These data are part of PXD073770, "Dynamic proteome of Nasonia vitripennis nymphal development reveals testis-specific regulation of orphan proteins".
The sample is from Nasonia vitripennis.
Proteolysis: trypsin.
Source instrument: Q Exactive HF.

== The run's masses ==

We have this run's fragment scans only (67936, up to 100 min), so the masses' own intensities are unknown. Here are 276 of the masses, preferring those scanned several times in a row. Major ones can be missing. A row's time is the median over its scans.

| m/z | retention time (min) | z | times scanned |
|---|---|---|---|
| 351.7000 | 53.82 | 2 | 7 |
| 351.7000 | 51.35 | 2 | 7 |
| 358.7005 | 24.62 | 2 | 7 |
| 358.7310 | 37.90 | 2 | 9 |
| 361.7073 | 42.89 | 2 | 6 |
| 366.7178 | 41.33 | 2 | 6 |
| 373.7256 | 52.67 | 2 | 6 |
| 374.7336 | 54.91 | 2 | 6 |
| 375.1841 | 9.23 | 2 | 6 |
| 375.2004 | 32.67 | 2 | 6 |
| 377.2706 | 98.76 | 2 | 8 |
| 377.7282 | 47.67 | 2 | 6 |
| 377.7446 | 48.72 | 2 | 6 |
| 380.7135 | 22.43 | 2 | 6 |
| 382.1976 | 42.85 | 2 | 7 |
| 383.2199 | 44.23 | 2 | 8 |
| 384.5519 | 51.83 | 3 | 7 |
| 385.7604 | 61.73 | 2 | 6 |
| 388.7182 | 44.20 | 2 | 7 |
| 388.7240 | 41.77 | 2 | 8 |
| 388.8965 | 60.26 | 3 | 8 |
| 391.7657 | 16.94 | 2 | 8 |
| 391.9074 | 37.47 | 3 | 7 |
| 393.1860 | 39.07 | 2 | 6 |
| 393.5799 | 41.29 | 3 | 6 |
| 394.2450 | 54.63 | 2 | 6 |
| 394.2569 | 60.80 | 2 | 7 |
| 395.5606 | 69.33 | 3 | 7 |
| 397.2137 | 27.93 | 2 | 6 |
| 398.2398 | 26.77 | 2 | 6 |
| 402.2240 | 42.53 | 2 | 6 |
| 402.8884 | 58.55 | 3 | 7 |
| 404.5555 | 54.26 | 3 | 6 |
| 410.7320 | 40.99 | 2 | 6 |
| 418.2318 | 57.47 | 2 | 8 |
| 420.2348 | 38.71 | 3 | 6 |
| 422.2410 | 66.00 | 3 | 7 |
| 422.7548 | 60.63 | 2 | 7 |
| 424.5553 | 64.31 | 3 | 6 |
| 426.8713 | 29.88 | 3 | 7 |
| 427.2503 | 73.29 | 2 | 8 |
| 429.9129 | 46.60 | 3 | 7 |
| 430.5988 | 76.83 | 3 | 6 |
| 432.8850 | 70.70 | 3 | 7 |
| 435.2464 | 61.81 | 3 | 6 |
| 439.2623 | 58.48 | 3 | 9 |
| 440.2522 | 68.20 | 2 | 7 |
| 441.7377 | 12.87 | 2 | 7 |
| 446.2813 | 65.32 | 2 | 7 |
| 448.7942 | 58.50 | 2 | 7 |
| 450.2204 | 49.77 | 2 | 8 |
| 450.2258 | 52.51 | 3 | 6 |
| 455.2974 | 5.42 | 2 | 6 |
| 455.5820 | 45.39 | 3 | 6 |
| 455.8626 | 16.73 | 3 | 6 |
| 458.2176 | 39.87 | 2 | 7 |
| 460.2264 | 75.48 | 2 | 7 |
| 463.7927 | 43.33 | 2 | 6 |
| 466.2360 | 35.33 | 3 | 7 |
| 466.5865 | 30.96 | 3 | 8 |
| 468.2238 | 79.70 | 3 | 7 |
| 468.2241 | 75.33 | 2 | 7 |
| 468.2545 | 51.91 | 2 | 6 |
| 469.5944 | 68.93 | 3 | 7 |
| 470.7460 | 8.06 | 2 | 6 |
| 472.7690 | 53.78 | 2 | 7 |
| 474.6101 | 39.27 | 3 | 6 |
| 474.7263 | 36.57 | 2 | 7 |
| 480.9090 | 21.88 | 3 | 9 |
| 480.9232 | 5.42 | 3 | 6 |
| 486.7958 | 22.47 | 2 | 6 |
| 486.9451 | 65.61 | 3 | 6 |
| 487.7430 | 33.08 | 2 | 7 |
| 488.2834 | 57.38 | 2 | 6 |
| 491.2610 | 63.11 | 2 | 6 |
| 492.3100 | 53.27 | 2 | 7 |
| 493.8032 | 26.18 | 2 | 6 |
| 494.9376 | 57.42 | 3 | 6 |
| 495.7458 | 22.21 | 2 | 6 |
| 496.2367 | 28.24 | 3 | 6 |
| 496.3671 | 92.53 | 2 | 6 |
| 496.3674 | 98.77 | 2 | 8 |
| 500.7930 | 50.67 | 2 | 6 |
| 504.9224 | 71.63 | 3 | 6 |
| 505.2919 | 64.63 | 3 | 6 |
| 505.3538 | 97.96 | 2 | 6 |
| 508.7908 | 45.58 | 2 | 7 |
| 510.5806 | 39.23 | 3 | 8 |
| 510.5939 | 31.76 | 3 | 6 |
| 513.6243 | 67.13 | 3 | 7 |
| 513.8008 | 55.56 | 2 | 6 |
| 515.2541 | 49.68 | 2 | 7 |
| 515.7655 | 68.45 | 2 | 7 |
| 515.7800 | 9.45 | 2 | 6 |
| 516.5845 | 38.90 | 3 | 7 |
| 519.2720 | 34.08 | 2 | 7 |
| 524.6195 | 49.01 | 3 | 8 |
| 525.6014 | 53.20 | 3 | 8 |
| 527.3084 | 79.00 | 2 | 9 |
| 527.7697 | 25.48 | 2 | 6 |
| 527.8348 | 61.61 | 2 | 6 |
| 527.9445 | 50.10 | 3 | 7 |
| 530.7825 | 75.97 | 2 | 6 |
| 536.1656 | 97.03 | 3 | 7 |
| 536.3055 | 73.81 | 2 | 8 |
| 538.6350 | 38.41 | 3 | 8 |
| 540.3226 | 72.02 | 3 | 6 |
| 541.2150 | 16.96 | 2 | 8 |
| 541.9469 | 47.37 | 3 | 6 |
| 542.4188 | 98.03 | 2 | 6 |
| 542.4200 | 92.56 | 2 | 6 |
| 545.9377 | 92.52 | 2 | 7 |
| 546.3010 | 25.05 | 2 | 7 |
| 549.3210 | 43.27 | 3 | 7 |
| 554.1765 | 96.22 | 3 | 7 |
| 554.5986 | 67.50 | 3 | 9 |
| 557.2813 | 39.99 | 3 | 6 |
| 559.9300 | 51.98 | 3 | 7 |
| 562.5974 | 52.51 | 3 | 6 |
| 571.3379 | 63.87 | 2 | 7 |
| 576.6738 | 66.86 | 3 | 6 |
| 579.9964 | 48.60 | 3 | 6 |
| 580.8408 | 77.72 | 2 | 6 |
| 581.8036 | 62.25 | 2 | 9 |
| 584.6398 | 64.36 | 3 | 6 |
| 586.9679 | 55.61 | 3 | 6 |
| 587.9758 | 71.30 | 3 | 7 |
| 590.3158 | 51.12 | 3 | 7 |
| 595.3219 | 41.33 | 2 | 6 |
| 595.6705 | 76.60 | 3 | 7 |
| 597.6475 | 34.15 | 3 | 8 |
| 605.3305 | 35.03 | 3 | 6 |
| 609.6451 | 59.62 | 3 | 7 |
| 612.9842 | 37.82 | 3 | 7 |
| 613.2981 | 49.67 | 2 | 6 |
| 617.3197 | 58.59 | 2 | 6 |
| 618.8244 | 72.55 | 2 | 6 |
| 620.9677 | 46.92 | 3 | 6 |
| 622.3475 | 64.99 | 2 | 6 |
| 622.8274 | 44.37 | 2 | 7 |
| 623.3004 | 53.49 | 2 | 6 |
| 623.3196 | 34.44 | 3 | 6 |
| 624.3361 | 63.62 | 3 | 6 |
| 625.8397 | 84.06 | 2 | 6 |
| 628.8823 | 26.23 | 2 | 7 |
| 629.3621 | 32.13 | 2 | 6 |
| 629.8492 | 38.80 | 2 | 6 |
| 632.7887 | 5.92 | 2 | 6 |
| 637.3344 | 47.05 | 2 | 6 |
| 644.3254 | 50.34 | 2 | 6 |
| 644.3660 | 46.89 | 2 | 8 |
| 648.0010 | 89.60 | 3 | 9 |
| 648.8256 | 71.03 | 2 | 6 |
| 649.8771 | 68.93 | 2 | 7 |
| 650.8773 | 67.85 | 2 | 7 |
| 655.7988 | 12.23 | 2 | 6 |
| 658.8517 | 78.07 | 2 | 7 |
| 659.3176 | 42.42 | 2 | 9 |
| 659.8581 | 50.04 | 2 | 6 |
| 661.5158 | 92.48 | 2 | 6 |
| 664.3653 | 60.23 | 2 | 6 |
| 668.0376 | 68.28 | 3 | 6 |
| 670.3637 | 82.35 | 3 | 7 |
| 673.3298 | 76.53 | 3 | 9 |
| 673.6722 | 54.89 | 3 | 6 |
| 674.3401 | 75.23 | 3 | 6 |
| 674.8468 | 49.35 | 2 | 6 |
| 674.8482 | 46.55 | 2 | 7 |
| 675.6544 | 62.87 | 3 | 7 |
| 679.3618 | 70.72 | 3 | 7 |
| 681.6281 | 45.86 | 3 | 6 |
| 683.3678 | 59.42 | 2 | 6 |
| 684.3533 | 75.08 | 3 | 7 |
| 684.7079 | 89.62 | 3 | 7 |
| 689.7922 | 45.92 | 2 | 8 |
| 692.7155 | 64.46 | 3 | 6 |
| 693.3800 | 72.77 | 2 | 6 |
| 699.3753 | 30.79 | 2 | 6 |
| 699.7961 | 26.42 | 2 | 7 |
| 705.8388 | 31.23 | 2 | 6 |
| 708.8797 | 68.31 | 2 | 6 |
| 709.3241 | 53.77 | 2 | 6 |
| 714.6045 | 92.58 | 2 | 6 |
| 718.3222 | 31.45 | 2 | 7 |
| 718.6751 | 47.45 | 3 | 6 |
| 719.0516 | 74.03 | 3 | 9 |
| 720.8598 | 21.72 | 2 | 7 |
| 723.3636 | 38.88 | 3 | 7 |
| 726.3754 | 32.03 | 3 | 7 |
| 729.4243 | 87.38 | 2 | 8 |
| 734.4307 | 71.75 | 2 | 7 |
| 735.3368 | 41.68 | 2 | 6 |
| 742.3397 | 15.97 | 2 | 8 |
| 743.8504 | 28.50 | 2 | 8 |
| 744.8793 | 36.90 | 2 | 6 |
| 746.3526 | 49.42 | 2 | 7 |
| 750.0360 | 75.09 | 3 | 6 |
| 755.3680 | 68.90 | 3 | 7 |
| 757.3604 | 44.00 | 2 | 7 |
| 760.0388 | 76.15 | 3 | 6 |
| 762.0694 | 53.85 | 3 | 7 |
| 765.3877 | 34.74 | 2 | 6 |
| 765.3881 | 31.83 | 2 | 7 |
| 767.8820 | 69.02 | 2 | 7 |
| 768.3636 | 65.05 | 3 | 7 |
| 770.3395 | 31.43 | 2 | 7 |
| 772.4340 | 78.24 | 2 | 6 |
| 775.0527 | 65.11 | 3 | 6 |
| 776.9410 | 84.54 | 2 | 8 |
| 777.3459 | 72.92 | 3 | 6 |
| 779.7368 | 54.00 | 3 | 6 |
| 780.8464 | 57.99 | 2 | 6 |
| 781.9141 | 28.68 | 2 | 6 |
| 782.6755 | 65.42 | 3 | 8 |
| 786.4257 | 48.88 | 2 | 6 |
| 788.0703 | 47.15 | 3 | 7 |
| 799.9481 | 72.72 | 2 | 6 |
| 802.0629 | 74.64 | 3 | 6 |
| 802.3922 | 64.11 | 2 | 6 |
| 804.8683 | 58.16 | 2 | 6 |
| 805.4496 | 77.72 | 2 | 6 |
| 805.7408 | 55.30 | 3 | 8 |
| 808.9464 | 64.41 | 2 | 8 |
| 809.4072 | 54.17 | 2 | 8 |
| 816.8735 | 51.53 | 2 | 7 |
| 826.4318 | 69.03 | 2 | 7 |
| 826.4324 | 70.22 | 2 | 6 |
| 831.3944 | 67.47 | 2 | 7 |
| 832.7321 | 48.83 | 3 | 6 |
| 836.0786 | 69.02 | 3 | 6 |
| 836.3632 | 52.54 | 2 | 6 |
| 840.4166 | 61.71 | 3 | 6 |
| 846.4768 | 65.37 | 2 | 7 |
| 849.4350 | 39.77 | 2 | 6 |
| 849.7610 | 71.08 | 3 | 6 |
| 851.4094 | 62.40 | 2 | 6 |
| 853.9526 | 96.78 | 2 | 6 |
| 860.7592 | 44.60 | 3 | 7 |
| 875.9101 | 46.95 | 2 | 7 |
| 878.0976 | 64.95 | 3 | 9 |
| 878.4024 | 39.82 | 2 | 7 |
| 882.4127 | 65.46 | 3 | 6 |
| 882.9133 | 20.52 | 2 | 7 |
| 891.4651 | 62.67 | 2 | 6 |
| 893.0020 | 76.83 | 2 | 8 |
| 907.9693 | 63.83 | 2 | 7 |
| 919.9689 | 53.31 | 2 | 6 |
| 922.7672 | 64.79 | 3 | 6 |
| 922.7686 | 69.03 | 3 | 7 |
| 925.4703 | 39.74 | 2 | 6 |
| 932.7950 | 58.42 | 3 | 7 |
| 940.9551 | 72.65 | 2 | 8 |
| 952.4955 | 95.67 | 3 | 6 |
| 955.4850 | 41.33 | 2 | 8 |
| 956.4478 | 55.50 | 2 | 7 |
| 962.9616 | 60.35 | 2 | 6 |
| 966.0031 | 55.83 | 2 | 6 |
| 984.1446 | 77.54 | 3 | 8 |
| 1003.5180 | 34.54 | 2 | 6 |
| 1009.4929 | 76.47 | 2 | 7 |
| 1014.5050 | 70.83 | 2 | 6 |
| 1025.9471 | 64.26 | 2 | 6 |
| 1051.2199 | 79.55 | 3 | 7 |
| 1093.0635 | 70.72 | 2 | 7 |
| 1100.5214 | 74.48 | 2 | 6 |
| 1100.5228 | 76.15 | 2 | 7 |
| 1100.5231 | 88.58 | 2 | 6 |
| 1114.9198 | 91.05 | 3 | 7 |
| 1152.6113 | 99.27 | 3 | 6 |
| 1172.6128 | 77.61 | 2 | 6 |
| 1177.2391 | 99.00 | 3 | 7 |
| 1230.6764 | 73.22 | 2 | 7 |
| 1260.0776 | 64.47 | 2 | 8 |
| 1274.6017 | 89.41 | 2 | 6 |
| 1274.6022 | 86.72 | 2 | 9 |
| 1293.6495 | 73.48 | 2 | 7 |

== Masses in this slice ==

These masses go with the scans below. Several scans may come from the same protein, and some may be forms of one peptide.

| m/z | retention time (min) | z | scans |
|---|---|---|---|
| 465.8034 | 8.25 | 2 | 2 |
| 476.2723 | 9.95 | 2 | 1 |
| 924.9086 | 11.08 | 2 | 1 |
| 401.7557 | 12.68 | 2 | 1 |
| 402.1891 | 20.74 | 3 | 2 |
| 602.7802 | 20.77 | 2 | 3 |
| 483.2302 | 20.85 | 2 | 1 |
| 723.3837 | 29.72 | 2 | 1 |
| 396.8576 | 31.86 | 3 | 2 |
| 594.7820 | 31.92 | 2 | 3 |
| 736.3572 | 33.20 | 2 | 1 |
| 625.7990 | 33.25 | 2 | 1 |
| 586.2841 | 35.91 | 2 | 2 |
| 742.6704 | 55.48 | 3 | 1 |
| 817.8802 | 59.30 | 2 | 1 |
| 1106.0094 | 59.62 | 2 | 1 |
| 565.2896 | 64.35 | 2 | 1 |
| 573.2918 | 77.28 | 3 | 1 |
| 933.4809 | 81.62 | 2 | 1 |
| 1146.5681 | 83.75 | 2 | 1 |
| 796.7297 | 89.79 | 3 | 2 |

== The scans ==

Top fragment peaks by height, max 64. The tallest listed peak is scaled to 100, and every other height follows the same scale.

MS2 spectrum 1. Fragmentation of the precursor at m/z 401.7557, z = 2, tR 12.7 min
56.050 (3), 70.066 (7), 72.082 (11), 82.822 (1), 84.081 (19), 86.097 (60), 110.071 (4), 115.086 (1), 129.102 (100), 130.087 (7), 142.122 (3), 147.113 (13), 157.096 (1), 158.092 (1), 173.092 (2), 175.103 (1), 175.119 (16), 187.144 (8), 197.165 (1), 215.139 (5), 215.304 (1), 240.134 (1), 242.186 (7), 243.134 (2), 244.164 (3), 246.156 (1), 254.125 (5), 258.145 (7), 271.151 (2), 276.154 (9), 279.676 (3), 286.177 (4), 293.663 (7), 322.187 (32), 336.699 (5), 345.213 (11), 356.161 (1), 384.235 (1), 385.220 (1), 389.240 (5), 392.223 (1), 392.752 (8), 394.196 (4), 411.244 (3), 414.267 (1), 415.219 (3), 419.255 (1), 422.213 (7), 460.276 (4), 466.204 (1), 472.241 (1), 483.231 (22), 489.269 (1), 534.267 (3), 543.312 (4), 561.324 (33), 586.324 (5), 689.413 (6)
What it could be:
  IKTAIEK (99%)
Fragment annotation:
  147.113 y1 +K
  276.154 y2 +E
  389.240 y3 +I
  460.276 y4 +A
  561.324 y5 +T
  689.413 y6 +K
  345.213 y6 2+
  242.186 b2 +IK
  414.267 b4 +TA
  129.102 y1-H2O
  130.087 y1-NH3
  258.145 y2-H2O
  543.312 y5-H2O
  336.699 y6-NH3 2+
  392.752 precursor-H2O 2+
  286.177 internal TAI
  415.219 internal TAIE
  84.081 imm K-NH3
  86.097 imm L/I

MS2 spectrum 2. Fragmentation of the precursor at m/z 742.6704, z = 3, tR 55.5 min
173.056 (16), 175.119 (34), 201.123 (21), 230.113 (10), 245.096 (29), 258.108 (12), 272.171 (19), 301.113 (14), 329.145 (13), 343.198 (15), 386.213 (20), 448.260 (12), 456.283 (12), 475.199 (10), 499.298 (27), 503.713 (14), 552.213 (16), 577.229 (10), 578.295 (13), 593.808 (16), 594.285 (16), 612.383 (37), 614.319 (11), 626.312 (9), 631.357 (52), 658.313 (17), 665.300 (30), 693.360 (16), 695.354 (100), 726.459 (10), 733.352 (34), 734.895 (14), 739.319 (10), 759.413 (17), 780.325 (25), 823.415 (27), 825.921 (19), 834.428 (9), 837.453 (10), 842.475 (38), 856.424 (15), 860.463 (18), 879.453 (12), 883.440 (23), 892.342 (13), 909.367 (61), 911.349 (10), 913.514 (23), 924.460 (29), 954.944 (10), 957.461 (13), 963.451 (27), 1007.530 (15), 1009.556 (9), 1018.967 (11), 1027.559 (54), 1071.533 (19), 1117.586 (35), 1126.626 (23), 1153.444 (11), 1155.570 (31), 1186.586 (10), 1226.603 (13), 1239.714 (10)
What it could be:
  GDQC[+57.0215]DGC[+57.0215]GHLVNATELINPR (99%)
Fragment annotation:
  175.119 y1 +R
  272.171 y2 +P
  386.213 y3 +N
  499.298 y4 +I
  612.383 y5 +L
  842.475 y7 +TE
  913.514 y8 +A
  1027.559 y9 +N
  1126.626 y10 +V
  1239.714 y11 +L
  825.921 y15 2+
  883.440 y16 2+ +D
  963.451 y17 2+ +C[+57.0215]
  173.056 b2 +GD
  301.113 b3 +Q
  448.260 y8-H2O 2+
  1009.556 y9-H2O
  954.944 y17-NH3 2+
  1018.967 y18-NH3 2+
Looks chimeric with: NGHNEIDEPM[+15.9949]FTQPLM[+15.9949]YR, 3+, precursor 742.00. Ions: b5 552.213, b6 665.300, y5 695.354, b7 780.325, y6 823.415, b8 909.367, y7 924.460, y8 1071.533

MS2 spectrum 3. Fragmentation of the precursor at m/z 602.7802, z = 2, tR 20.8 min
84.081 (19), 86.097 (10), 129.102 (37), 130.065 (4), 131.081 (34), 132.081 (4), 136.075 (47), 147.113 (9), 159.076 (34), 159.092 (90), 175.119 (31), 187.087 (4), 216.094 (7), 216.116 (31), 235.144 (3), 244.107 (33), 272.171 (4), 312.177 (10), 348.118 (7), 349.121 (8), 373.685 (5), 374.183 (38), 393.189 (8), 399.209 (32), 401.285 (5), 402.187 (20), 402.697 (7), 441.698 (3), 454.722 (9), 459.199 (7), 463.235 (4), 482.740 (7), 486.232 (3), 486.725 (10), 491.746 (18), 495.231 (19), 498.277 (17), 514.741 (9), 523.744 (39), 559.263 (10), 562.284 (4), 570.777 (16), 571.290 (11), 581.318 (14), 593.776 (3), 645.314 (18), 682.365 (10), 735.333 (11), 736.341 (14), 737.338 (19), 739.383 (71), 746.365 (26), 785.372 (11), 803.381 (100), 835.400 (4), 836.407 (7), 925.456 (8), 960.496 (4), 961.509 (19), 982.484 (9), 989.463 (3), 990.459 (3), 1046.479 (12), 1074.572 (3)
What it could be:
  SAGWGTM[+15.9949]VSHR (99%)
Fragment annotation:
  175.119 y1 +R
  312.177 y2 +H
  399.209 y3 +S
  498.277 y4 +V
  645.314 y5 +M[+15.9949]
  746.365 y6 +T
  373.685 y6 2+
  803.381 y7 +G
  989.463 y8 +W
  495.231 y8 2+
  1046.479 y9 +G
  523.744 y9 2+
  559.263 y10 2+ +A
  159.076 b2 +SA
  216.094 b3 +G
  459.199 b5 +WG
  581.318 y5-CH4SO
  682.365 y6-CH4SO
  739.383 y7-CH4SO
  785.372 y7-H2O
  393.189 y7-H2O 2+
  925.456 y8-CH4SO
  463.235 y8-CH4SO 2+
  486.232 y8-H2O 2+
  486.725 y8-NH3 2+
  982.484 y9-CH4SO
  491.746 y9-CH4SO 2+
  514.741 y9-H2O 2+
  131.081 a2
  570.777 precursor-CH4SO 2+
  593.776 precursor-H2O 2+
  244.107 internal GW
  159.092 imm W
  990.459 y8 M+1

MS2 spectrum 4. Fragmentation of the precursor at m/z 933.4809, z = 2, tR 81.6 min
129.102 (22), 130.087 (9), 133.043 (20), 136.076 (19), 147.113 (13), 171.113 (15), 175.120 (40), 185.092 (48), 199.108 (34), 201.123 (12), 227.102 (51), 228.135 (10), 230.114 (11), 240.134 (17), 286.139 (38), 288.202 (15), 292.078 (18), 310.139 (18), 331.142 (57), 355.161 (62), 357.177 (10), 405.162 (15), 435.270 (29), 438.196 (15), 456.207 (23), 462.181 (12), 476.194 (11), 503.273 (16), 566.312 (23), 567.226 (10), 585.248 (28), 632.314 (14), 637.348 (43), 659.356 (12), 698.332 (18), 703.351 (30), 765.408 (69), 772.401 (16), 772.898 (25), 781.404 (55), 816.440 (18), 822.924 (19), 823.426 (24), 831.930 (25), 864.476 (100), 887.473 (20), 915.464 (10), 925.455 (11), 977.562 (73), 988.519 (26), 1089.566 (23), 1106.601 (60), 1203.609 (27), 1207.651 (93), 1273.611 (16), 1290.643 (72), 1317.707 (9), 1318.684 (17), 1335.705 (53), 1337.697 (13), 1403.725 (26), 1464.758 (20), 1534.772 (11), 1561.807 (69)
What it could be:
  TTTPEQTEIVQAMFLR selected as M+1 (99%)
Fragment annotation:
  175.120 y1 +R
  288.202 y2 +L
  435.270 y3 +F
  566.312 y4 +M
  637.348 y5 +A
  765.408 y6 +Q
  864.476 y7 +V
  977.562 y8 +I
  1106.601 y9 +E
  1207.651 y10 +T
  1335.705 y11 +Q
  1464.758 y12 +E
  1561.807 y13 +P
  781.404 y13 2+
  831.930 y14 2+ +T
  1089.566 y9-NH3
  1317.707 y11-H2O
  1318.684 y11-NH3
  659.356 y11-H2O 2+
  772.401 y13-H2O 2+
  772.898 y13-NH3 2+
  822.924 y14-H2O 2+
  823.426 y14-NH3 2+
  185.092 b2-H2O
  286.139 b3-H2O
  171.113 internal TP-CO
  199.108 internal TP
  227.102 internal PE
  228.135 internal VQ
  230.114 internal QT
  331.142 internal QAM
  355.161 internal PEQ
  456.207 internal TPEQ
  585.248 internal PEQTE
  698.332 internal PEQTEI

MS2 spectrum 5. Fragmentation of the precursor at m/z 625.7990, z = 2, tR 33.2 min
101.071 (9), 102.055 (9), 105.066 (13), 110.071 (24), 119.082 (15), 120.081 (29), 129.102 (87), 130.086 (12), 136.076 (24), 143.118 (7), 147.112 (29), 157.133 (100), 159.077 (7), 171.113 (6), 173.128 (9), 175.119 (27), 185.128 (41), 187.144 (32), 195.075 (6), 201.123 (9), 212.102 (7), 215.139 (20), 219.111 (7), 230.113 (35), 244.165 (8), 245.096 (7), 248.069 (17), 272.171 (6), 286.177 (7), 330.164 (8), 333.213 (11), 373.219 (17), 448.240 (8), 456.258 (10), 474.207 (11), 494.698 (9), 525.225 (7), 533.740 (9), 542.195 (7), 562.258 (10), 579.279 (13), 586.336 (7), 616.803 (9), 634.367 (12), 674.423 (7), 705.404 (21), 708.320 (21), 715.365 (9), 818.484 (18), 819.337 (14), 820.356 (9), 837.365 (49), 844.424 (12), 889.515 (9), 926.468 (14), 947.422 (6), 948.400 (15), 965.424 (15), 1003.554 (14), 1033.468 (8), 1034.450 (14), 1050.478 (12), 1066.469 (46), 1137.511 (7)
What it could be:
  AITQEEMDSVK (99%)
Fragment annotation:
  147.112 y1 +K
  333.213 y3 +SV
  448.240 y4 +D
  579.279 y5 +M
  708.320 y6 +E
  837.365 y7 +E
  965.424 y8 +Q
  1066.469 y9 +T
  533.740 y9 2+
  185.128 b2 +AI
  286.177 b3 +T
  129.102 y1-H2O
  130.086 y1-NH3
  562.258 y5-NH3
  947.422 y8-H2O
  948.400 y8-NH3
  474.207 y8-H2O 2+
  525.225 y9-NH3 2+
  157.133 a2
  101.071 imm Q
  102.055 imm E

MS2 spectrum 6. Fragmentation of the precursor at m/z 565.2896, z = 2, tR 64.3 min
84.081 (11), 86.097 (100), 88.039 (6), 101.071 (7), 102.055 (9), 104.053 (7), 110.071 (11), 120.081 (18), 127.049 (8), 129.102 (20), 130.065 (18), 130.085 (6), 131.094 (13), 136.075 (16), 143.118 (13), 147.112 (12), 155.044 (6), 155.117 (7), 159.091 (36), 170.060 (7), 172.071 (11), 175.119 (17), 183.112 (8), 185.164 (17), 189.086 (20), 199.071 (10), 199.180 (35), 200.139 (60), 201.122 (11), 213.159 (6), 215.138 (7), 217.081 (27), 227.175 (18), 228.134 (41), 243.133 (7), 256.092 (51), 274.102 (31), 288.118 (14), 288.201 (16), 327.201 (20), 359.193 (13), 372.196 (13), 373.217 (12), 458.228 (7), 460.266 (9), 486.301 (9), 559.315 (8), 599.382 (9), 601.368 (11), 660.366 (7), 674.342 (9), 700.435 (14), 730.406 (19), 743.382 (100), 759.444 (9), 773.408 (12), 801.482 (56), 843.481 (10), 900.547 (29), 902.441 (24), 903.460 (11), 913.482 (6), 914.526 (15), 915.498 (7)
What it could be:
  DTGIPADVWR (90%)
Fragment annotation:
  175.119 y1 +R
  460.266 y3 +VW
  743.382 y6 +PAD
  372.196 y6 2+
  913.482 y8 +GI
  217.081 b2 +DT
  274.102 b3 +G
  199.071 b2-H2O
  256.092 b3-H2O
  88.039 a1
  189.086 a2
  86.097 imm L/I
  159.091 imm W
Looks chimeric with: NLVTTIIPTR, 2+, precursor 564.34. Ions: b2 228.134, b3 327.201, y3 373.217, y4 486.301, y5 599.382, y6 700.435, y7 801.482, y8 900.547

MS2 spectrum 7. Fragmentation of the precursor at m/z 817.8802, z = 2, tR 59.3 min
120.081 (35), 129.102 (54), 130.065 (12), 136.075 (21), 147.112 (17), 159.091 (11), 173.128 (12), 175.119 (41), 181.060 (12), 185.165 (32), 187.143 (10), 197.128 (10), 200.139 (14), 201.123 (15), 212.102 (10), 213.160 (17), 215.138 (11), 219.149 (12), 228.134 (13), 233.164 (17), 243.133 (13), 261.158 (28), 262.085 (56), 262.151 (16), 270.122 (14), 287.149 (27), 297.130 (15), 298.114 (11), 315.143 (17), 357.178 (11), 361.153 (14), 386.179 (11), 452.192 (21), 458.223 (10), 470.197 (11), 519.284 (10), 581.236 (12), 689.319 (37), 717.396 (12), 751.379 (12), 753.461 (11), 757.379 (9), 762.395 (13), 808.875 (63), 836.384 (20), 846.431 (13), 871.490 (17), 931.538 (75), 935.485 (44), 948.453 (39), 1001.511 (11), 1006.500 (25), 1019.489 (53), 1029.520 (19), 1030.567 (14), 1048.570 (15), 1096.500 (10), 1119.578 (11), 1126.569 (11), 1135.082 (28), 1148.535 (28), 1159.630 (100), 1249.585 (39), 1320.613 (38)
What it could be:
  QWATEAEGGWSSVAR (99%)
Fragment annotation:
  175.119 y1 +R
  519.284 y5
  762.395 y7 +GW
  948.453 y9 +EG
  1019.489 y10 +A
  1148.535 y11 +E
  1249.585 y12 +T
  1320.613 y13 +A
  315.143 b2 +QW
  386.179 b3 +A
  297.130 b2-H2O
  298.114 b2-NH3
  470.197 b4-NH3
  287.149 a2
  808.875 precursor-H2O 2+
  361.153 internal WSS
  159.091 imm W

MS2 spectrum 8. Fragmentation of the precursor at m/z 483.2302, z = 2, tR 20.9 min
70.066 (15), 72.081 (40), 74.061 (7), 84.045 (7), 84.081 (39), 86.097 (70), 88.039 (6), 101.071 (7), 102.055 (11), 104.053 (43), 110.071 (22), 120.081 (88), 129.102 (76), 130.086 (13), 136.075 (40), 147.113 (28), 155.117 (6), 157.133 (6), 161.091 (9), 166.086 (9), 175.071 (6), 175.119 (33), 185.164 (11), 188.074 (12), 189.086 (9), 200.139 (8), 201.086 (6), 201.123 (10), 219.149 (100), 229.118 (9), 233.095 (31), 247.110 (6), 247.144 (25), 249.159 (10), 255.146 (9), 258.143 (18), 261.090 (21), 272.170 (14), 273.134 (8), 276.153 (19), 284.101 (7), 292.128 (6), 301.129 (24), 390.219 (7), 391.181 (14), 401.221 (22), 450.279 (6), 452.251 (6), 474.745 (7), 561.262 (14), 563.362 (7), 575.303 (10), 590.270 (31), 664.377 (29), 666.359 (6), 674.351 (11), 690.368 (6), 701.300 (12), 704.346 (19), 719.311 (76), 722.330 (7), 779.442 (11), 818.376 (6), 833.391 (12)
What it could be:
  FVEGTC[+57.0215]PR (99%)
Fragment annotation:
  175.119 y1 +R
  272.170 y2 +P
  590.270 y5 +GTC[+57.0215]
  719.311 y6 +E
  818.376 y7 +V
  247.144 b2 +FV
  255.146 y2-NH3
  701.300 y6-H2O
  219.149 a2
  70.066 imm P
  72.081 imm V
  74.061 imm T
  84.045 imm E-H2O
  102.055 imm E
  120.081 imm F
Looks chimeric with: MEEAIDEK, 2+, precursor 482.72. Ions: y1 147.113, b2 261.090, y2 276.153, y3 391.181, y5 575.303, y6 704.346, y7 833.391

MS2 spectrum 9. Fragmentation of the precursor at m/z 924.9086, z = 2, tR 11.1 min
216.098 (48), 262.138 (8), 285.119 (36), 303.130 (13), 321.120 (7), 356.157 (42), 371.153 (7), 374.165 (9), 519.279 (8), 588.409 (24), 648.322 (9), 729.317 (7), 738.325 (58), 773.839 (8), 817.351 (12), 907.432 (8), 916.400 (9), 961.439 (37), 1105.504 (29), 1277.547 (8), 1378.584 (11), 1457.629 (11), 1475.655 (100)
What it could be:
  SQSAPTGDGSPSEEKEDK (99%)
Fragment annotation:
  262.138 y2 +DK
  519.279 y4 +KE
  648.322 y5 +E
  961.439 y8 +PSE
  1105.504 y10 +GS
  1277.547 y12 +GD
  1378.584 y13 +T
  1475.655 y14 +P
  738.325 y14 2+
  773.839 y15 2+ +A
  817.351 y16 2+ +S
  216.098 b2 +SQ
  303.130 b3 +S
  374.165 b4 +A
  1457.629 y14-H2O
  729.317 y14-H2O 2+
  285.119 b3-H2O
  356.157 b4-H2O
  916.400 precursor-NH3 2+
  371.153 internal PTGD

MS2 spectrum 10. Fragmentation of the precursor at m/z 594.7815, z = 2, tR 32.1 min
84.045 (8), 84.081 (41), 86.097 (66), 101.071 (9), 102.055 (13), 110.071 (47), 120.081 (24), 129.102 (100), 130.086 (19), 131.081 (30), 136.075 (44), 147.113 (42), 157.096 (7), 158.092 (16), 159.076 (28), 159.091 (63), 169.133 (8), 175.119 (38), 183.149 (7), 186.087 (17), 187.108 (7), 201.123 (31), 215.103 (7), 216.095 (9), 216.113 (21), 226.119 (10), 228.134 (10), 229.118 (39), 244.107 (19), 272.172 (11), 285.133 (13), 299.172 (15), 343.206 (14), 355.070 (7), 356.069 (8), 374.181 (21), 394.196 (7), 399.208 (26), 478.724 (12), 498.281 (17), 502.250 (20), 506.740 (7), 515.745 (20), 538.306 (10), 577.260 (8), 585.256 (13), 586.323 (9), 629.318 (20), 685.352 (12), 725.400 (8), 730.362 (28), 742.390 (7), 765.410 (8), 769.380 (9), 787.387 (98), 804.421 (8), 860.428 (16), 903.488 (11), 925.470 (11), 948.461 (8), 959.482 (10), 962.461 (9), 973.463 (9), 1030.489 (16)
Compared with scan 3, the neutral mass is about 16.00 Da lighter. Shared peaks include scan 3's b2, b3, y1, y3 and y4. Moved by the same mass: scan 3's y5 to 629.318, y6 to 730.362, y7 to 787.387, y8 to 973.463, y9 to 1030.489.
What it could be:
  SAGWGTMVSHR (99%)
Fragment annotation:
  175.119 y1 +R
  399.208 y3 +SH
  498.281 y4 +V
  629.318 y5 +M
  730.362 y6 +T
  787.387 y7 +G
  394.196 y7 2+
  973.463 y8 +W
  1030.489 y9 +G
  515.745 y9 2+
  159.076 b2 +SA
  216.095 b3 +G
  158.092 y1-NH3
  769.380 y7-H2O
  478.724 y8-NH3 2+
  506.740 y9-H2O 2+
  131.081 a2
  110.071 imm H
  159.091 imm W

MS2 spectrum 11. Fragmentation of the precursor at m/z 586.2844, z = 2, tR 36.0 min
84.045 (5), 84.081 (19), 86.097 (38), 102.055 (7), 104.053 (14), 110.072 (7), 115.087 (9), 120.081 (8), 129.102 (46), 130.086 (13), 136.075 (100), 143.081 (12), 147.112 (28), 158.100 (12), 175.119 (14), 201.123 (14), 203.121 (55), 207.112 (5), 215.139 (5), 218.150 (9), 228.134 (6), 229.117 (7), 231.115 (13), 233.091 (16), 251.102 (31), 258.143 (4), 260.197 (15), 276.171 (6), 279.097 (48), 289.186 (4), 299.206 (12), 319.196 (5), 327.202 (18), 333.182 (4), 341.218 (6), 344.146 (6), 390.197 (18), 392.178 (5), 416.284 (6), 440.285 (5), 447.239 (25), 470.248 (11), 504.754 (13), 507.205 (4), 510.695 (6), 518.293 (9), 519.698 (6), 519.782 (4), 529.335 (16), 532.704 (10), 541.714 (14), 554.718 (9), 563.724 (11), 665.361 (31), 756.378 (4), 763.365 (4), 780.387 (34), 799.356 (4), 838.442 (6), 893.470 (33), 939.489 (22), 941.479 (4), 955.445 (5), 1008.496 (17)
What it could be:
  YDLDFKNEK (99%)
Fragment annotation:
  147.112 y1 +K
  390.197 y3 +NE
  518.293 y4 +K
  665.361 y5 +F
  333.182 y5 2+
  780.387 y6 +D
  893.470 y7 +L
  447.239 y7 2+
  1008.496 y8 +D
  504.754 y8 2+
  279.097 b2 +YD
  392.178 b3 +L
  507.205 b4 +D
  129.102 y1-H2O
  130.086 y1-NH3
  258.143 y2-H2O
  763.365 y6-NH3
  251.102 a2
  201.123 internal DL-CO
  229.117 internal DL
  276.171 internal FK
  344.146 internal DLD
  84.045 imm E-H2O
  84.081 imm K-NH3
  86.097 imm L/I
  102.055 imm E
  120.081 imm F
  136.075 imm Y

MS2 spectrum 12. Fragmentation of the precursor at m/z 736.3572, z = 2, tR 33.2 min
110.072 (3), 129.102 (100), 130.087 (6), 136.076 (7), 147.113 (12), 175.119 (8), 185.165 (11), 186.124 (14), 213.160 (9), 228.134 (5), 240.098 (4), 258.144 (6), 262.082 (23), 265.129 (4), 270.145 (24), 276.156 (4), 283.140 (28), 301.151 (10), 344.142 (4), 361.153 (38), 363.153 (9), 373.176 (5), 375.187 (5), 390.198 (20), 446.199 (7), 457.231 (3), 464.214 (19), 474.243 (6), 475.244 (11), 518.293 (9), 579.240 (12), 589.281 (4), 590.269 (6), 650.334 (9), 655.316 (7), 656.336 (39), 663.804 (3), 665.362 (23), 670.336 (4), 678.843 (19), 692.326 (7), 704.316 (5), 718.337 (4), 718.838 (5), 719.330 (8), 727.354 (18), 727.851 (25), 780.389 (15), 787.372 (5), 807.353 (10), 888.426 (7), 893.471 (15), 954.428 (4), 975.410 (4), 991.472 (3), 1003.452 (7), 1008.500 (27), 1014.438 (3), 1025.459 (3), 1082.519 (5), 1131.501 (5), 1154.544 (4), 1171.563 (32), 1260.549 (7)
Against scan 11, this peptide measures about 300.15 Da heavier. Shared peaks include scan 11's y1, y3, y4, y5, y6, y7 and y8. Shifted by that mass: scan 11's b2 to 579.240 (b5 here), b3 to 692.326 (b6 here), b4 to 807.353 (b7 here).
What it could be:
  N[+0.9840]GKYDLDFKNEK (99%)
Fragment annotation:
  147.113 y1 +K
  276.156 y2 +E
  390.198 y3 +N
  518.293 y4 +K
  665.362 y5 +F
  780.389 y6 +D
  893.471 y7 +L
  1008.500 y8 +D
  1171.563 y9 +Y
  650.334 y10 2+ +K
  678.843 y11 2+ +G
  301.151 b3 +N[+0.9840]GK
  464.214 b4 +Y
  579.240 b5 +D
  692.326 b6 +L
  807.353 b7 +D
  954.428 b8 +F
  1082.519 b9 +K
  129.102 y1-H2O
  130.087 y1-NH3
  258.144 y2-H2O
  373.176 y3-NH3
  991.472 y8-NH3
  1154.544 y9-NH3
  670.336 y11-NH3 2+
  283.140 b3-H2O
  446.199 b4-H2O
  590.269 b10-NH3 2+
  727.354 precursor-H2O 2+
  727.851 precursor-NH3 2+
  186.124 internal GK
  136.076 imm Y

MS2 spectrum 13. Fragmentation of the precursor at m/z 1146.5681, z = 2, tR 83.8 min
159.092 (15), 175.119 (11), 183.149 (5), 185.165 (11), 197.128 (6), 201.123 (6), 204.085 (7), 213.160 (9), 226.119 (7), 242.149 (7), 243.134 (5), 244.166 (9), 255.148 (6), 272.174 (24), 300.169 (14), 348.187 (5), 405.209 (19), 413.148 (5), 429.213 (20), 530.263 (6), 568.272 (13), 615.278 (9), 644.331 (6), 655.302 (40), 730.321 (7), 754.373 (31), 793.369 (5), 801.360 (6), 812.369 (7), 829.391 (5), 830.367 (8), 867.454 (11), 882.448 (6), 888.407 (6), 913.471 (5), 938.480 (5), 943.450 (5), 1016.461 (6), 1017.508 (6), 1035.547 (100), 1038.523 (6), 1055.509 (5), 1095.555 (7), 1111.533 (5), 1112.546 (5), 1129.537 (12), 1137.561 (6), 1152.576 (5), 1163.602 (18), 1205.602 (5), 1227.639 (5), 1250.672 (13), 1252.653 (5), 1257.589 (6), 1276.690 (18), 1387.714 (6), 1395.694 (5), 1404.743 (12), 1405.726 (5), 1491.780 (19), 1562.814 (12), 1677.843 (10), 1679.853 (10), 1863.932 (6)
What it could be:
  WLEWDASQLQPAIVSYGGSGK (99%)
Fragment annotation:
  348.187 y4
  405.209 y5 +G
  568.272 y6 +Y
  655.302 y7 +S
  754.373 y8 +V
  867.454 y9 +I
  1035.547 y11 +PA
  1163.602 y12 +Q
  1276.690 y13 +L
  1404.743 y14 +Q
  1491.780 y15 +S
  1562.814 y16 +A
  1677.843 y17 +D
  1863.932 y18 +W
  300.169 b2 +WL
  429.213 b3 +E
  730.321 b5 +WD
  801.360 b6 +A
  1129.537 b9 +SQL
  1257.589 b10 +Q
  1387.714 y14-NH3
  1111.533 b9-H2O
  272.174 a2
  1137.561 precursor-H2O 2+
  185.165 internal IV-CO
  213.160 internal IV
  226.119 internal QP
  242.149 internal QL
  243.134 internal LE
  159.092 imm W

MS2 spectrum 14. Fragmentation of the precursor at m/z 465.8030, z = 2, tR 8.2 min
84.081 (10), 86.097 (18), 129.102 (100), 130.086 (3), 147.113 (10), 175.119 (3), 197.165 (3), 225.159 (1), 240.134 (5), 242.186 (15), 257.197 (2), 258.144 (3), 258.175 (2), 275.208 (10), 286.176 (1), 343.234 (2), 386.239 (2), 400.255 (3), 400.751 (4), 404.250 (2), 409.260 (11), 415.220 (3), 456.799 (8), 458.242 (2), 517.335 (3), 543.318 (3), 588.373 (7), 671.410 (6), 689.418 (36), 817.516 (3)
Relative to scan 1, the neutral mass is about 128.09 Da heavier. Recurring here: that scan's b2 and y1. Shifted by that mass: that scan's y2 to 404.250 (y3 here), y3 to 517.335 (y4 here), y4 to 588.373 (y5 here), y5 to 689.418 (y6 here), y6 to 817.516 (y7 here).
What it could be:
  IKTAIEKK (99%)
Fragment annotation:
  147.113 y1 +K
  275.208 y2 +K
  404.250 y3 +E
  517.335 y4 +I
  588.373 y5 +A
  689.418 y6 +T
  817.516 y7 +K
  409.260 y7 2+
  242.186 b2 +IK
  343.234 b3 +T
  129.102 y1-H2O
  130.086 y1-NH3
  257.197 y2-H2O
  386.239 y3-H2O
  286.176 y5-NH3 2+
  671.410 y6-H2O
  400.255 y7-H2O 2+
  400.751 y7-NH3 2+
  225.159 b2-NH3
  456.799 precursor-H2O 2+
  240.134 internal EK-H2O
  258.144 internal EK
  415.220 internal TAIE
  84.081 imm K-NH3
  86.097 imm L/I

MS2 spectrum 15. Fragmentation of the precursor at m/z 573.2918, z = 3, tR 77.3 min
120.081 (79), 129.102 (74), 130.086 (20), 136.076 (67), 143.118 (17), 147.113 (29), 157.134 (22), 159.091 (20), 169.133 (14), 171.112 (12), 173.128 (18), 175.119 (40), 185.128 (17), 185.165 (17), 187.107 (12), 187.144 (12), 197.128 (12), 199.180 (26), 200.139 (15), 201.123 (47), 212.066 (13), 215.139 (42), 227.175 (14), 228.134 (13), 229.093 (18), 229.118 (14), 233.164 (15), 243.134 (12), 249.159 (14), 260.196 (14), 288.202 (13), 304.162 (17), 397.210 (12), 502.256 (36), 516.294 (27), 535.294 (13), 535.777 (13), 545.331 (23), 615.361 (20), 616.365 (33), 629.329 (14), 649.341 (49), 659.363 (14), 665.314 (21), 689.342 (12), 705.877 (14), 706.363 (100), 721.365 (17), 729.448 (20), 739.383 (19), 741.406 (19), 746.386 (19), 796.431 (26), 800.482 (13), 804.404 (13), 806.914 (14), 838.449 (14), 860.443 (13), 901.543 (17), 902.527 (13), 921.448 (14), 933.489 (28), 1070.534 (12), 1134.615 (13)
What it could be:
  NNSELLNNLGNFVNR (90%)
Fragment annotation:
  175.119 y1 +R
  535.294 y4 +FVN
  649.341 y5 +N
  706.363 y6 +G
  933.489 y8 +NL
  229.093 b2 +NN
  689.342 y6-NH3
  212.066 b2-NH3
  120.081 imm F

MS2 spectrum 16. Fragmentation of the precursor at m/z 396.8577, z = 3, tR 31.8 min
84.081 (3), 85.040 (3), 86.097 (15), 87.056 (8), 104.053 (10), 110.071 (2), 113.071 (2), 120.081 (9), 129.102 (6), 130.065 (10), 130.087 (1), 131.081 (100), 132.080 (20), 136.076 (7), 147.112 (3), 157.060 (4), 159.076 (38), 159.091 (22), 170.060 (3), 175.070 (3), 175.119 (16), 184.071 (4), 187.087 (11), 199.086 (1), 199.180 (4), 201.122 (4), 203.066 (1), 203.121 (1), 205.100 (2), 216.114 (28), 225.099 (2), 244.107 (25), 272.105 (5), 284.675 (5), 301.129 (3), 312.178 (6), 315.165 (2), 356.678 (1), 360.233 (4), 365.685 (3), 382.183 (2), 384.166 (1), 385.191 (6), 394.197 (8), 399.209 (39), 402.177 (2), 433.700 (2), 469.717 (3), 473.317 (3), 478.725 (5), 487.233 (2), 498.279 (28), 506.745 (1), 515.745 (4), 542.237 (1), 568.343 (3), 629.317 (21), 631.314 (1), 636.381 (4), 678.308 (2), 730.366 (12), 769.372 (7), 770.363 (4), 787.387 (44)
Same neutral mass as scan 10, at another charge and at about the same time. The peaks in common include scan 10's y1, y3, y4, y5, y6, y7, y7 2+ and y9 2+.
What it could be:
  SAGWGTMVSHR (99%)
Fragment annotation:
  175.119 y1 +R
  312.178 y2 +H
  399.209 y3 +S
  498.279 y4 +V
  629.317 y5 +M
  315.165 y5 2+
  730.366 y6 +T
  365.685 y6 2+
  787.387 y7 +G
  394.197 y7 2+
  487.233 y8 2+ +W
  515.745 y9 2+ +G
  159.076 b2 +SA
  402.177 b4 +GW
  382.183 y3-NH3
  356.678 y6-H2O 2+
  769.372 y7-H2O
  770.363 y7-NH3
  385.191 y7-H2O 2+
  478.725 y8-NH3 2+
  506.745 y9-H2O 2+
  384.166 b4-H2O
  542.237 b6-H2O
  131.081 a2
  216.114 internal GW-CO
  225.099 internal SH
  244.107 internal GW
  301.129 internal GWG
  104.053 imm M
  110.071 imm H
  159.091 imm W

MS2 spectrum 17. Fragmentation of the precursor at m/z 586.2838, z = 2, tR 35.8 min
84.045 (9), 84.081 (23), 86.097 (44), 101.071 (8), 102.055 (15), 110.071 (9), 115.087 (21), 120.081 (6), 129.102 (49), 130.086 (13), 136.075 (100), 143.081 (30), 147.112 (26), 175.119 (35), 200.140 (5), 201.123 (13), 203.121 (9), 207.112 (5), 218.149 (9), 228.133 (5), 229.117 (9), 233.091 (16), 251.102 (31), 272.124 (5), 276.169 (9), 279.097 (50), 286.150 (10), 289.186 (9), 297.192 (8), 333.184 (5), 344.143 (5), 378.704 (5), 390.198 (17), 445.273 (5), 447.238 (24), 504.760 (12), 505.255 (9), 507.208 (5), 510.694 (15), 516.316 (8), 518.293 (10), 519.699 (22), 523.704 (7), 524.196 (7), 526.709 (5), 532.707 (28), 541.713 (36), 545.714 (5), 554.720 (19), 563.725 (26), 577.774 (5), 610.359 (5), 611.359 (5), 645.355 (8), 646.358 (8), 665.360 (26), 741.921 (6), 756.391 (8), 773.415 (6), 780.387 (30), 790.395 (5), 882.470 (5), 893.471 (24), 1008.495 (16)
Same precursor as scan 11 and at about the same time. Recurring here: scan 11's y3, y4, y5, y5 2+, y6, y7, y7 2+ and y8.
What it could be:
  YDLDFKNEK (99%)
Fragment annotation:
  147.112 y1 +K
  390.198 y3 +NE
  518.293 y4 +K
  665.360 y5 +F
  333.184 y5 2+
  780.387 y6 +D
  893.471 y7 +L
  447.238 y7 2+
  1008.495 y8 +D
  279.097 b2 +YD
  507.208 b4 +LD
  129.102 y1-H2O
  130.086 y1-NH3
  251.102 a2
  577.774 precursor-NH3 2+
  201.123 internal DL-CO
  229.117 internal DL
  276.169 internal FK
  344.143 internal DLD
  84.045 imm E-H2O
  84.081 imm K-NH3
  86.097 imm L/I
  102.055 imm E
  120.081 imm F
  136.075 imm Y
Looks chimeric with: AAEPAKIEAVQEAGVAAK, 3+, precursor 584.99. Ions: b2 143.081, y2 218.149, b3 272.124, y3 289.186, y5 445.273, y6 516.316, y7 645.355, y8 773.415

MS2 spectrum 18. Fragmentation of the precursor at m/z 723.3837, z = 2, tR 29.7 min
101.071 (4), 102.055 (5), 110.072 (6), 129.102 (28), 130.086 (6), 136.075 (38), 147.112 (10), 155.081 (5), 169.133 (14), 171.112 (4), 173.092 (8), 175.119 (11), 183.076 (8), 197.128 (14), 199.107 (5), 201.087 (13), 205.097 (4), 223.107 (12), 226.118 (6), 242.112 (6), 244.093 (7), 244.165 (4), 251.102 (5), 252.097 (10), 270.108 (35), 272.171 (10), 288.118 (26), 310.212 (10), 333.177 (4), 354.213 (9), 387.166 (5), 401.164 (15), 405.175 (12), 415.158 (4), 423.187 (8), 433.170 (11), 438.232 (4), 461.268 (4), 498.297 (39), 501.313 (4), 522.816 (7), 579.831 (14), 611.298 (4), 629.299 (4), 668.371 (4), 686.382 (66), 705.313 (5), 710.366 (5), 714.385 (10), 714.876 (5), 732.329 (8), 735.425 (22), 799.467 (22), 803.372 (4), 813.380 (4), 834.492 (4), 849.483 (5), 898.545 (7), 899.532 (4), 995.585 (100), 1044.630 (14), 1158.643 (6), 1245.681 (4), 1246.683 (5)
What it could be:
  EASYPVLPQKGEK (99%)
Fragment annotation:
  147.112 y1 +K
  333.177 y3 +GE
  461.268 y4 +K
  686.382 y6 +PQ
  799.467 y7 +L
  995.585 y9 +PV
  498.297 y9 2+
  1158.643 y10 +Y
  579.831 y10 2+
  1245.681 y11 +S
  201.087 b2 +EA
  288.118 b3 +S
  129.102 y1-H2O
  130.086 y1-NH3
  668.371 y6-H2O
  183.076 b2-H2O
  270.108 b3-H2O
  433.170 b4-H2O
  102.055 a1
  173.092 a2
  714.385 precursor-H2O 2+
  714.876 precursor-NH3 2+
  169.133 internal PV-CO
  197.128 internal PV
  223.107 internal SY-CO
  226.118 internal PQ
  251.102 internal SY
  310.212 internal PVL
  354.213 internal PQK
  101.071 imm Q
  136.075 imm Y
  1246.683 y11 M+1

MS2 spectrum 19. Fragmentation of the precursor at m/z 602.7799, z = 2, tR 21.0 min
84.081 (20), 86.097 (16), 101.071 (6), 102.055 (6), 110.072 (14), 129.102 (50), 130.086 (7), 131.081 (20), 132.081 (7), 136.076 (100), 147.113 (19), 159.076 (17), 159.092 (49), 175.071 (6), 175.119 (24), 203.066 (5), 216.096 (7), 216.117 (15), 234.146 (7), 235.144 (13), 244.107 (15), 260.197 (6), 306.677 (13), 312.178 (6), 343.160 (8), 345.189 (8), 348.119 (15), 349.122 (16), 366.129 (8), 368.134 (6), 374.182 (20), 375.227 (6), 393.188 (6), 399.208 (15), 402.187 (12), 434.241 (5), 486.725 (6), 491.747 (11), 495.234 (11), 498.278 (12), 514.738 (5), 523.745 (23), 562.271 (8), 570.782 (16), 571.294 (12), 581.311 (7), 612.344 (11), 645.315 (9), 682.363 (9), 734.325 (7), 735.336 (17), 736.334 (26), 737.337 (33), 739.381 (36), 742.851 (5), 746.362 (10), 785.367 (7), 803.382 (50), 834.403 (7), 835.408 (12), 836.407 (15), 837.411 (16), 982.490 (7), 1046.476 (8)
Same precursor as scan 3 and at about the same time. Shared peaks include that scan's y3, y4, y5, y6, y7, y8 2+, y9 and y9 2+.
What it could be:
  SAGWGTM[+15.9949]VSHR (99%)
Fragment annotation:
  175.119 y1 +R
  312.178 y2 +H
  399.208 y3 +S
  498.278 y4 +V
  645.315 y5 +M[+15.9949]
  746.362 y6 +T
  803.382 y7 +G
  495.234 y8 2+ +W
  1046.476 y9 +G
  523.745 y9 2+
  159.076 b2 +SA
  216.096 b3 +G
  581.311 y5-CH4SO
  682.363 y6-CH4SO
  739.381 y7-CH4SO
  785.367 y7-H2O
  393.188 y7-H2O 2+
  486.725 y8-NH3 2+
  982.490 y9-CH4SO
  491.747 y9-CH4SO 2+
  514.738 y9-H2O 2+
  131.081 a2
  570.782 precursor-CH4SO 2+
  110.072 imm H
  159.092 imm W

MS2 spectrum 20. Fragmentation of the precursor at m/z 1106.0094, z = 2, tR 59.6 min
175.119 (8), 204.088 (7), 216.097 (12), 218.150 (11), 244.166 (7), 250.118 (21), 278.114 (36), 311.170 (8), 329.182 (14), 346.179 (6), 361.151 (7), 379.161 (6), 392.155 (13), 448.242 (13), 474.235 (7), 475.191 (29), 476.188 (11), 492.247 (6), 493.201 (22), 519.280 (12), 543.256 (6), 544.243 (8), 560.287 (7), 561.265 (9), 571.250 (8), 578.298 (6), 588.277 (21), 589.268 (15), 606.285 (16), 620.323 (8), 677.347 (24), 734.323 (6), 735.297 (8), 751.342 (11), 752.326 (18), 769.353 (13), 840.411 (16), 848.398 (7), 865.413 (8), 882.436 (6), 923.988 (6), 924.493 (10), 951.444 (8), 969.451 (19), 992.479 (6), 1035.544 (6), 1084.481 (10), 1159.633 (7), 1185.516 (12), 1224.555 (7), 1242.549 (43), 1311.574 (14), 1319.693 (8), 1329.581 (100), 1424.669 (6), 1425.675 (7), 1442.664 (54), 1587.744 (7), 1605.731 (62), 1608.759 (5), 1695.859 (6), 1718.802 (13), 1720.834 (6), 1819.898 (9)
What it could be:
  NYNTLYISGTDEYGTATEAK (99%)
Fragment annotation:
  218.150 y2 +AK
  448.242 y4 +TE
  519.280 y5 +A
  620.323 y6 +T
  677.347 y7 +G
  840.411 y8 +Y
  1084.481 y10 +DE
  1185.516 y11 +T
  1329.581 y13 +SG
  1442.664 y14 +I
  1605.731 y15 +Y
  1718.802 y16 +L
  278.114 b2 +NY
  392.155 b3 +N
  493.201 b4 +T
  606.285 b5 +L
  769.353 b6 +Y
  882.436 b7 +I
  1242.549 b11
  329.182 y3-H2O
  1311.574 y13-H2O
  1424.669 y14-H2O
  475.191 b4-H2O
  588.277 b5-H2O
  589.268 b5-NH3
  751.342 b6-H2O
  752.326 b6-NH3
  865.413 b7-NH3
  951.444 b8-H2O
  1224.555 b11-H2O
  250.118 a2
  216.097 internal NT
  361.151 internal YNT-H2O
  379.161 internal YNT
  492.247 internal YNTL
  1425.675 y14-H2O M+1

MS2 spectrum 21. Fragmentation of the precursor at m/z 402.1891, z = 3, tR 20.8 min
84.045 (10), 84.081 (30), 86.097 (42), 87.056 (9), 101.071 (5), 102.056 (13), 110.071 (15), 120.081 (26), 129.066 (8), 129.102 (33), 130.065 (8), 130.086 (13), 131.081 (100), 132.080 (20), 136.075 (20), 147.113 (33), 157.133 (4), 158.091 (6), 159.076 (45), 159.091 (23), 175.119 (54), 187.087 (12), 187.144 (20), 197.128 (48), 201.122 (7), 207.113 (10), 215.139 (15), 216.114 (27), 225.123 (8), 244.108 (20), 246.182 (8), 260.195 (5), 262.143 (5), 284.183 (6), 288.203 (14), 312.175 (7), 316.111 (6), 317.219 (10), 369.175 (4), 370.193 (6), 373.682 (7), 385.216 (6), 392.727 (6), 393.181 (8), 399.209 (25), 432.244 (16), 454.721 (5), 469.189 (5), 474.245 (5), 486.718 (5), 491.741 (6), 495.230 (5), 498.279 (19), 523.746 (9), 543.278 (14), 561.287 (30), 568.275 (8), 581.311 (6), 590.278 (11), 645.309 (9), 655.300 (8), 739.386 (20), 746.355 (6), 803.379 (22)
Same neutral mass as scan 19, in a different charge state and at about the same time. Shared peaks include scan 19's y2, y3, y4, y5, y6, y7, y8 2+ and y9 2+.
What it could be:
  SAGWGTM[+15.9949]VSHR (99%)
Fragment annotation:
  175.119 y1 +R
  312.175 y2 +H
  399.209 y3 +S
  498.279 y4 +V
  645.309 y5 +M[+15.9949]
  746.355 y6 +T
  373.682 y6 2+
  803.379 y7 +G
  495.230 y8 2+ +W
  523.746 y9 2+ +G
  159.076 b2 +SA
  158.091 y1-NH3
  581.311 y5-CH4SO
  393.181 y7-H2O 2+
  486.718 y8-NH3 2+
  491.741 y9-CH4SO 2+
  131.081 a2
  110.071 imm H
  159.091 imm W

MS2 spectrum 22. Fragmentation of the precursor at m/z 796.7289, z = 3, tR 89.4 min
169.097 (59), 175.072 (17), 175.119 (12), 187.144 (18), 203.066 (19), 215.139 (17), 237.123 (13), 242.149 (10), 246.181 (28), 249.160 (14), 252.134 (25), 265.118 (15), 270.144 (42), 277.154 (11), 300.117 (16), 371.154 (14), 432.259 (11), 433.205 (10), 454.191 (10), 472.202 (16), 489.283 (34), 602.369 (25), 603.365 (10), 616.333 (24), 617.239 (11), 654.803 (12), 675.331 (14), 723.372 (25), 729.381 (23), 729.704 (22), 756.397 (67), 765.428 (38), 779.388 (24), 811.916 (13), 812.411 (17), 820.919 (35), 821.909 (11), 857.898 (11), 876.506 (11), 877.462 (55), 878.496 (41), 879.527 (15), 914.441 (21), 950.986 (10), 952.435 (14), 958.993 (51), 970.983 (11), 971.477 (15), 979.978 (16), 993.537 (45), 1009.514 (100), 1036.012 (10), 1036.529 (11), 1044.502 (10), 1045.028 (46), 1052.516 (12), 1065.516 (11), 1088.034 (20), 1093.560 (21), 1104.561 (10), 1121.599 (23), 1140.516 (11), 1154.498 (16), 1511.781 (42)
What it could be: unknown

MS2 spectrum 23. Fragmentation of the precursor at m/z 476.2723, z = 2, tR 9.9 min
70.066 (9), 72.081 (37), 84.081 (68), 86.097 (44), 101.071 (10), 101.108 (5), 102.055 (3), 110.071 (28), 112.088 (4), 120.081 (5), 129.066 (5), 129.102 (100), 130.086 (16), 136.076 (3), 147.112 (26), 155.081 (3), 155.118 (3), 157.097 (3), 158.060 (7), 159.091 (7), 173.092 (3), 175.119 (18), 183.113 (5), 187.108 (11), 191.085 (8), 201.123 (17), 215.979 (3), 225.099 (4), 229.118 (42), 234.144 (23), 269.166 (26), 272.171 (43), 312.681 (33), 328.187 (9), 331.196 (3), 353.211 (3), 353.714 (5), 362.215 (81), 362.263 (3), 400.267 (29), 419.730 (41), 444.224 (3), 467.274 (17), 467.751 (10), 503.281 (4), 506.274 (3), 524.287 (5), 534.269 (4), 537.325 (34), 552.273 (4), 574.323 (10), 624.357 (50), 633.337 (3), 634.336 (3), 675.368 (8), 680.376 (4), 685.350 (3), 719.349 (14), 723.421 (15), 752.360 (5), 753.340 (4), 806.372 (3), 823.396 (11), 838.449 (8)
What it could be:
  LDVSHKPR (99%)
Fragment annotation:
  175.119 y1 +R
  272.171 y2 +P
  400.267 y3 +K
  537.325 y4 +H
  269.166 y4 2+
  624.357 y5 +S
  312.681 y5 2+
  723.421 y6 +V
  362.215 y6 2+
  838.449 y7 +D
  419.730 y7 2+
  229.118 b2 +LD
  328.187 b3 +V
  552.273 b5 +SH
  680.376 b6 +K
  353.211 y6-H2O 2+
  534.269 b5-H2O
  201.123 a2
  467.751 precursor-NH3 2+
  187.108 internal VS
  225.099 internal SH
  70.066 imm P
  72.081 imm V
  84.081 imm K-NH3
  86.097 imm L/I
  101.108 imm K
  110.071 imm H
  112.088 imm R-NH3

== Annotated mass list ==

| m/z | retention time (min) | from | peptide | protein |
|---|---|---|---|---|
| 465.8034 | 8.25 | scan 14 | IKTAIEKK | Enolase (A0A7M7GCS8) |
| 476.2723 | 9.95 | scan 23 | LDVSHKPR | Methionine--tRNA ligase, cytoplasmic (A0A7M7LKN2) |
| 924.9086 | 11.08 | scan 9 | SQSAPTGDGSPSEEKEDK | Methionine--tRNA ligase, cytoplasmic (A0A7M7LKN2) |
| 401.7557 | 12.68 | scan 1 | IKTAIEK | Enolase (A0A7M7GCS8) |
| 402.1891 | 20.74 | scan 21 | SAGWGTM[+15.9949]VSHR | Enolase (A0A7M7GCS8) |
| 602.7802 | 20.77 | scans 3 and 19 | SAGWGTM[+15.9949]VSHR | Enolase (A0A7M7GCS8) |
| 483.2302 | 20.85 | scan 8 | FVEGTC[+57.0215]PR | Methionine--tRNA ligase, cytoplasmic (A0A7M7LKN2) |
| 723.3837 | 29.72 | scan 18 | EASYPVLPQKGEK | Methionine--tRNA ligase, cytoplasmic (A0A7M7LKN2) |
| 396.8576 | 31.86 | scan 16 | SAGWGTMVSHR | Enolase (A0A7M7GCS8) |
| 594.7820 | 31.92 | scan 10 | SAGWGTMVSHR | Enolase (A0A7M7GCS8) |
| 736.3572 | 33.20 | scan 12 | N[+0.9840]GKYDLDFKNEK | Enolase (A0A7M7GCS8) |
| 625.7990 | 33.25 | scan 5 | AITQEEMDSVK | Methionine--tRNA ligase, cytoplasmic (A0A7M7LKN2) |
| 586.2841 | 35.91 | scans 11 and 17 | YDLDFKNEK | Enolase (A0A7M7GCS8) |
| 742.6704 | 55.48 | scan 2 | GDQC[+57.0215]DGC[+57.0215]GHLVNATELINPR | Methionine--tRNA ligase, cytoplasmic (A0A7M7LKN2) |
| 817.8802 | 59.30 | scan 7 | QWATEAEGGWSSVAR | Methionine--tRNA ligase, cytoplasmic (A0A7M7LKN2) |
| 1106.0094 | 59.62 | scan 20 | NYNTLYISGTDEYGTATEAK | Methionine--tRNA ligase, cytoplasmic (A0A7M7LKN2) |
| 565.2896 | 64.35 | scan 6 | DTGIPADVWR | Methionine--tRNA ligase, cytoplasmic (A0A7M7LKN2) |
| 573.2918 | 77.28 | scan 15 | NNSELLNNLGNFVNR | Methionine--tRNA ligase, cytoplasmic (A0A7M7LKN2) |
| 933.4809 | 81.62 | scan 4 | TTTPEQTEIVQAMFLR selected as M+1 | Methionine--tRNA ligase, cytoplasmic (A0A7M7LKN2) |
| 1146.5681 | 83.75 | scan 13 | WLEWDASQLQPAIVSYGGSGK | Methionine--tRNA ligase, cytoplasmic (A0A7M7LKN2) |
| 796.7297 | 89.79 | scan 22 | no label | - |

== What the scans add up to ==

- Scans 1, 3, 10, 11, 12, 14, 16, 17, 19 and 21: 5 peptides of Enolase (A0A7M7GCS8). These scans cover residues 320-331, 395-402 and 429-439 of its 500 residues.
- Scans 2, 4, 5, 6, 7, 8, 9, 13, 15, 18, 20 and 23: 12 peptides of Methionine--tRNA ligase, cytoplasmic (100118578, A0A7M7LKN2). These scans cover residues 77-105, 210-238, 251-263, 301-320, 356-371, 399-406, 414-433, 462-476, 607-616 and 640-654 of its 968 residues.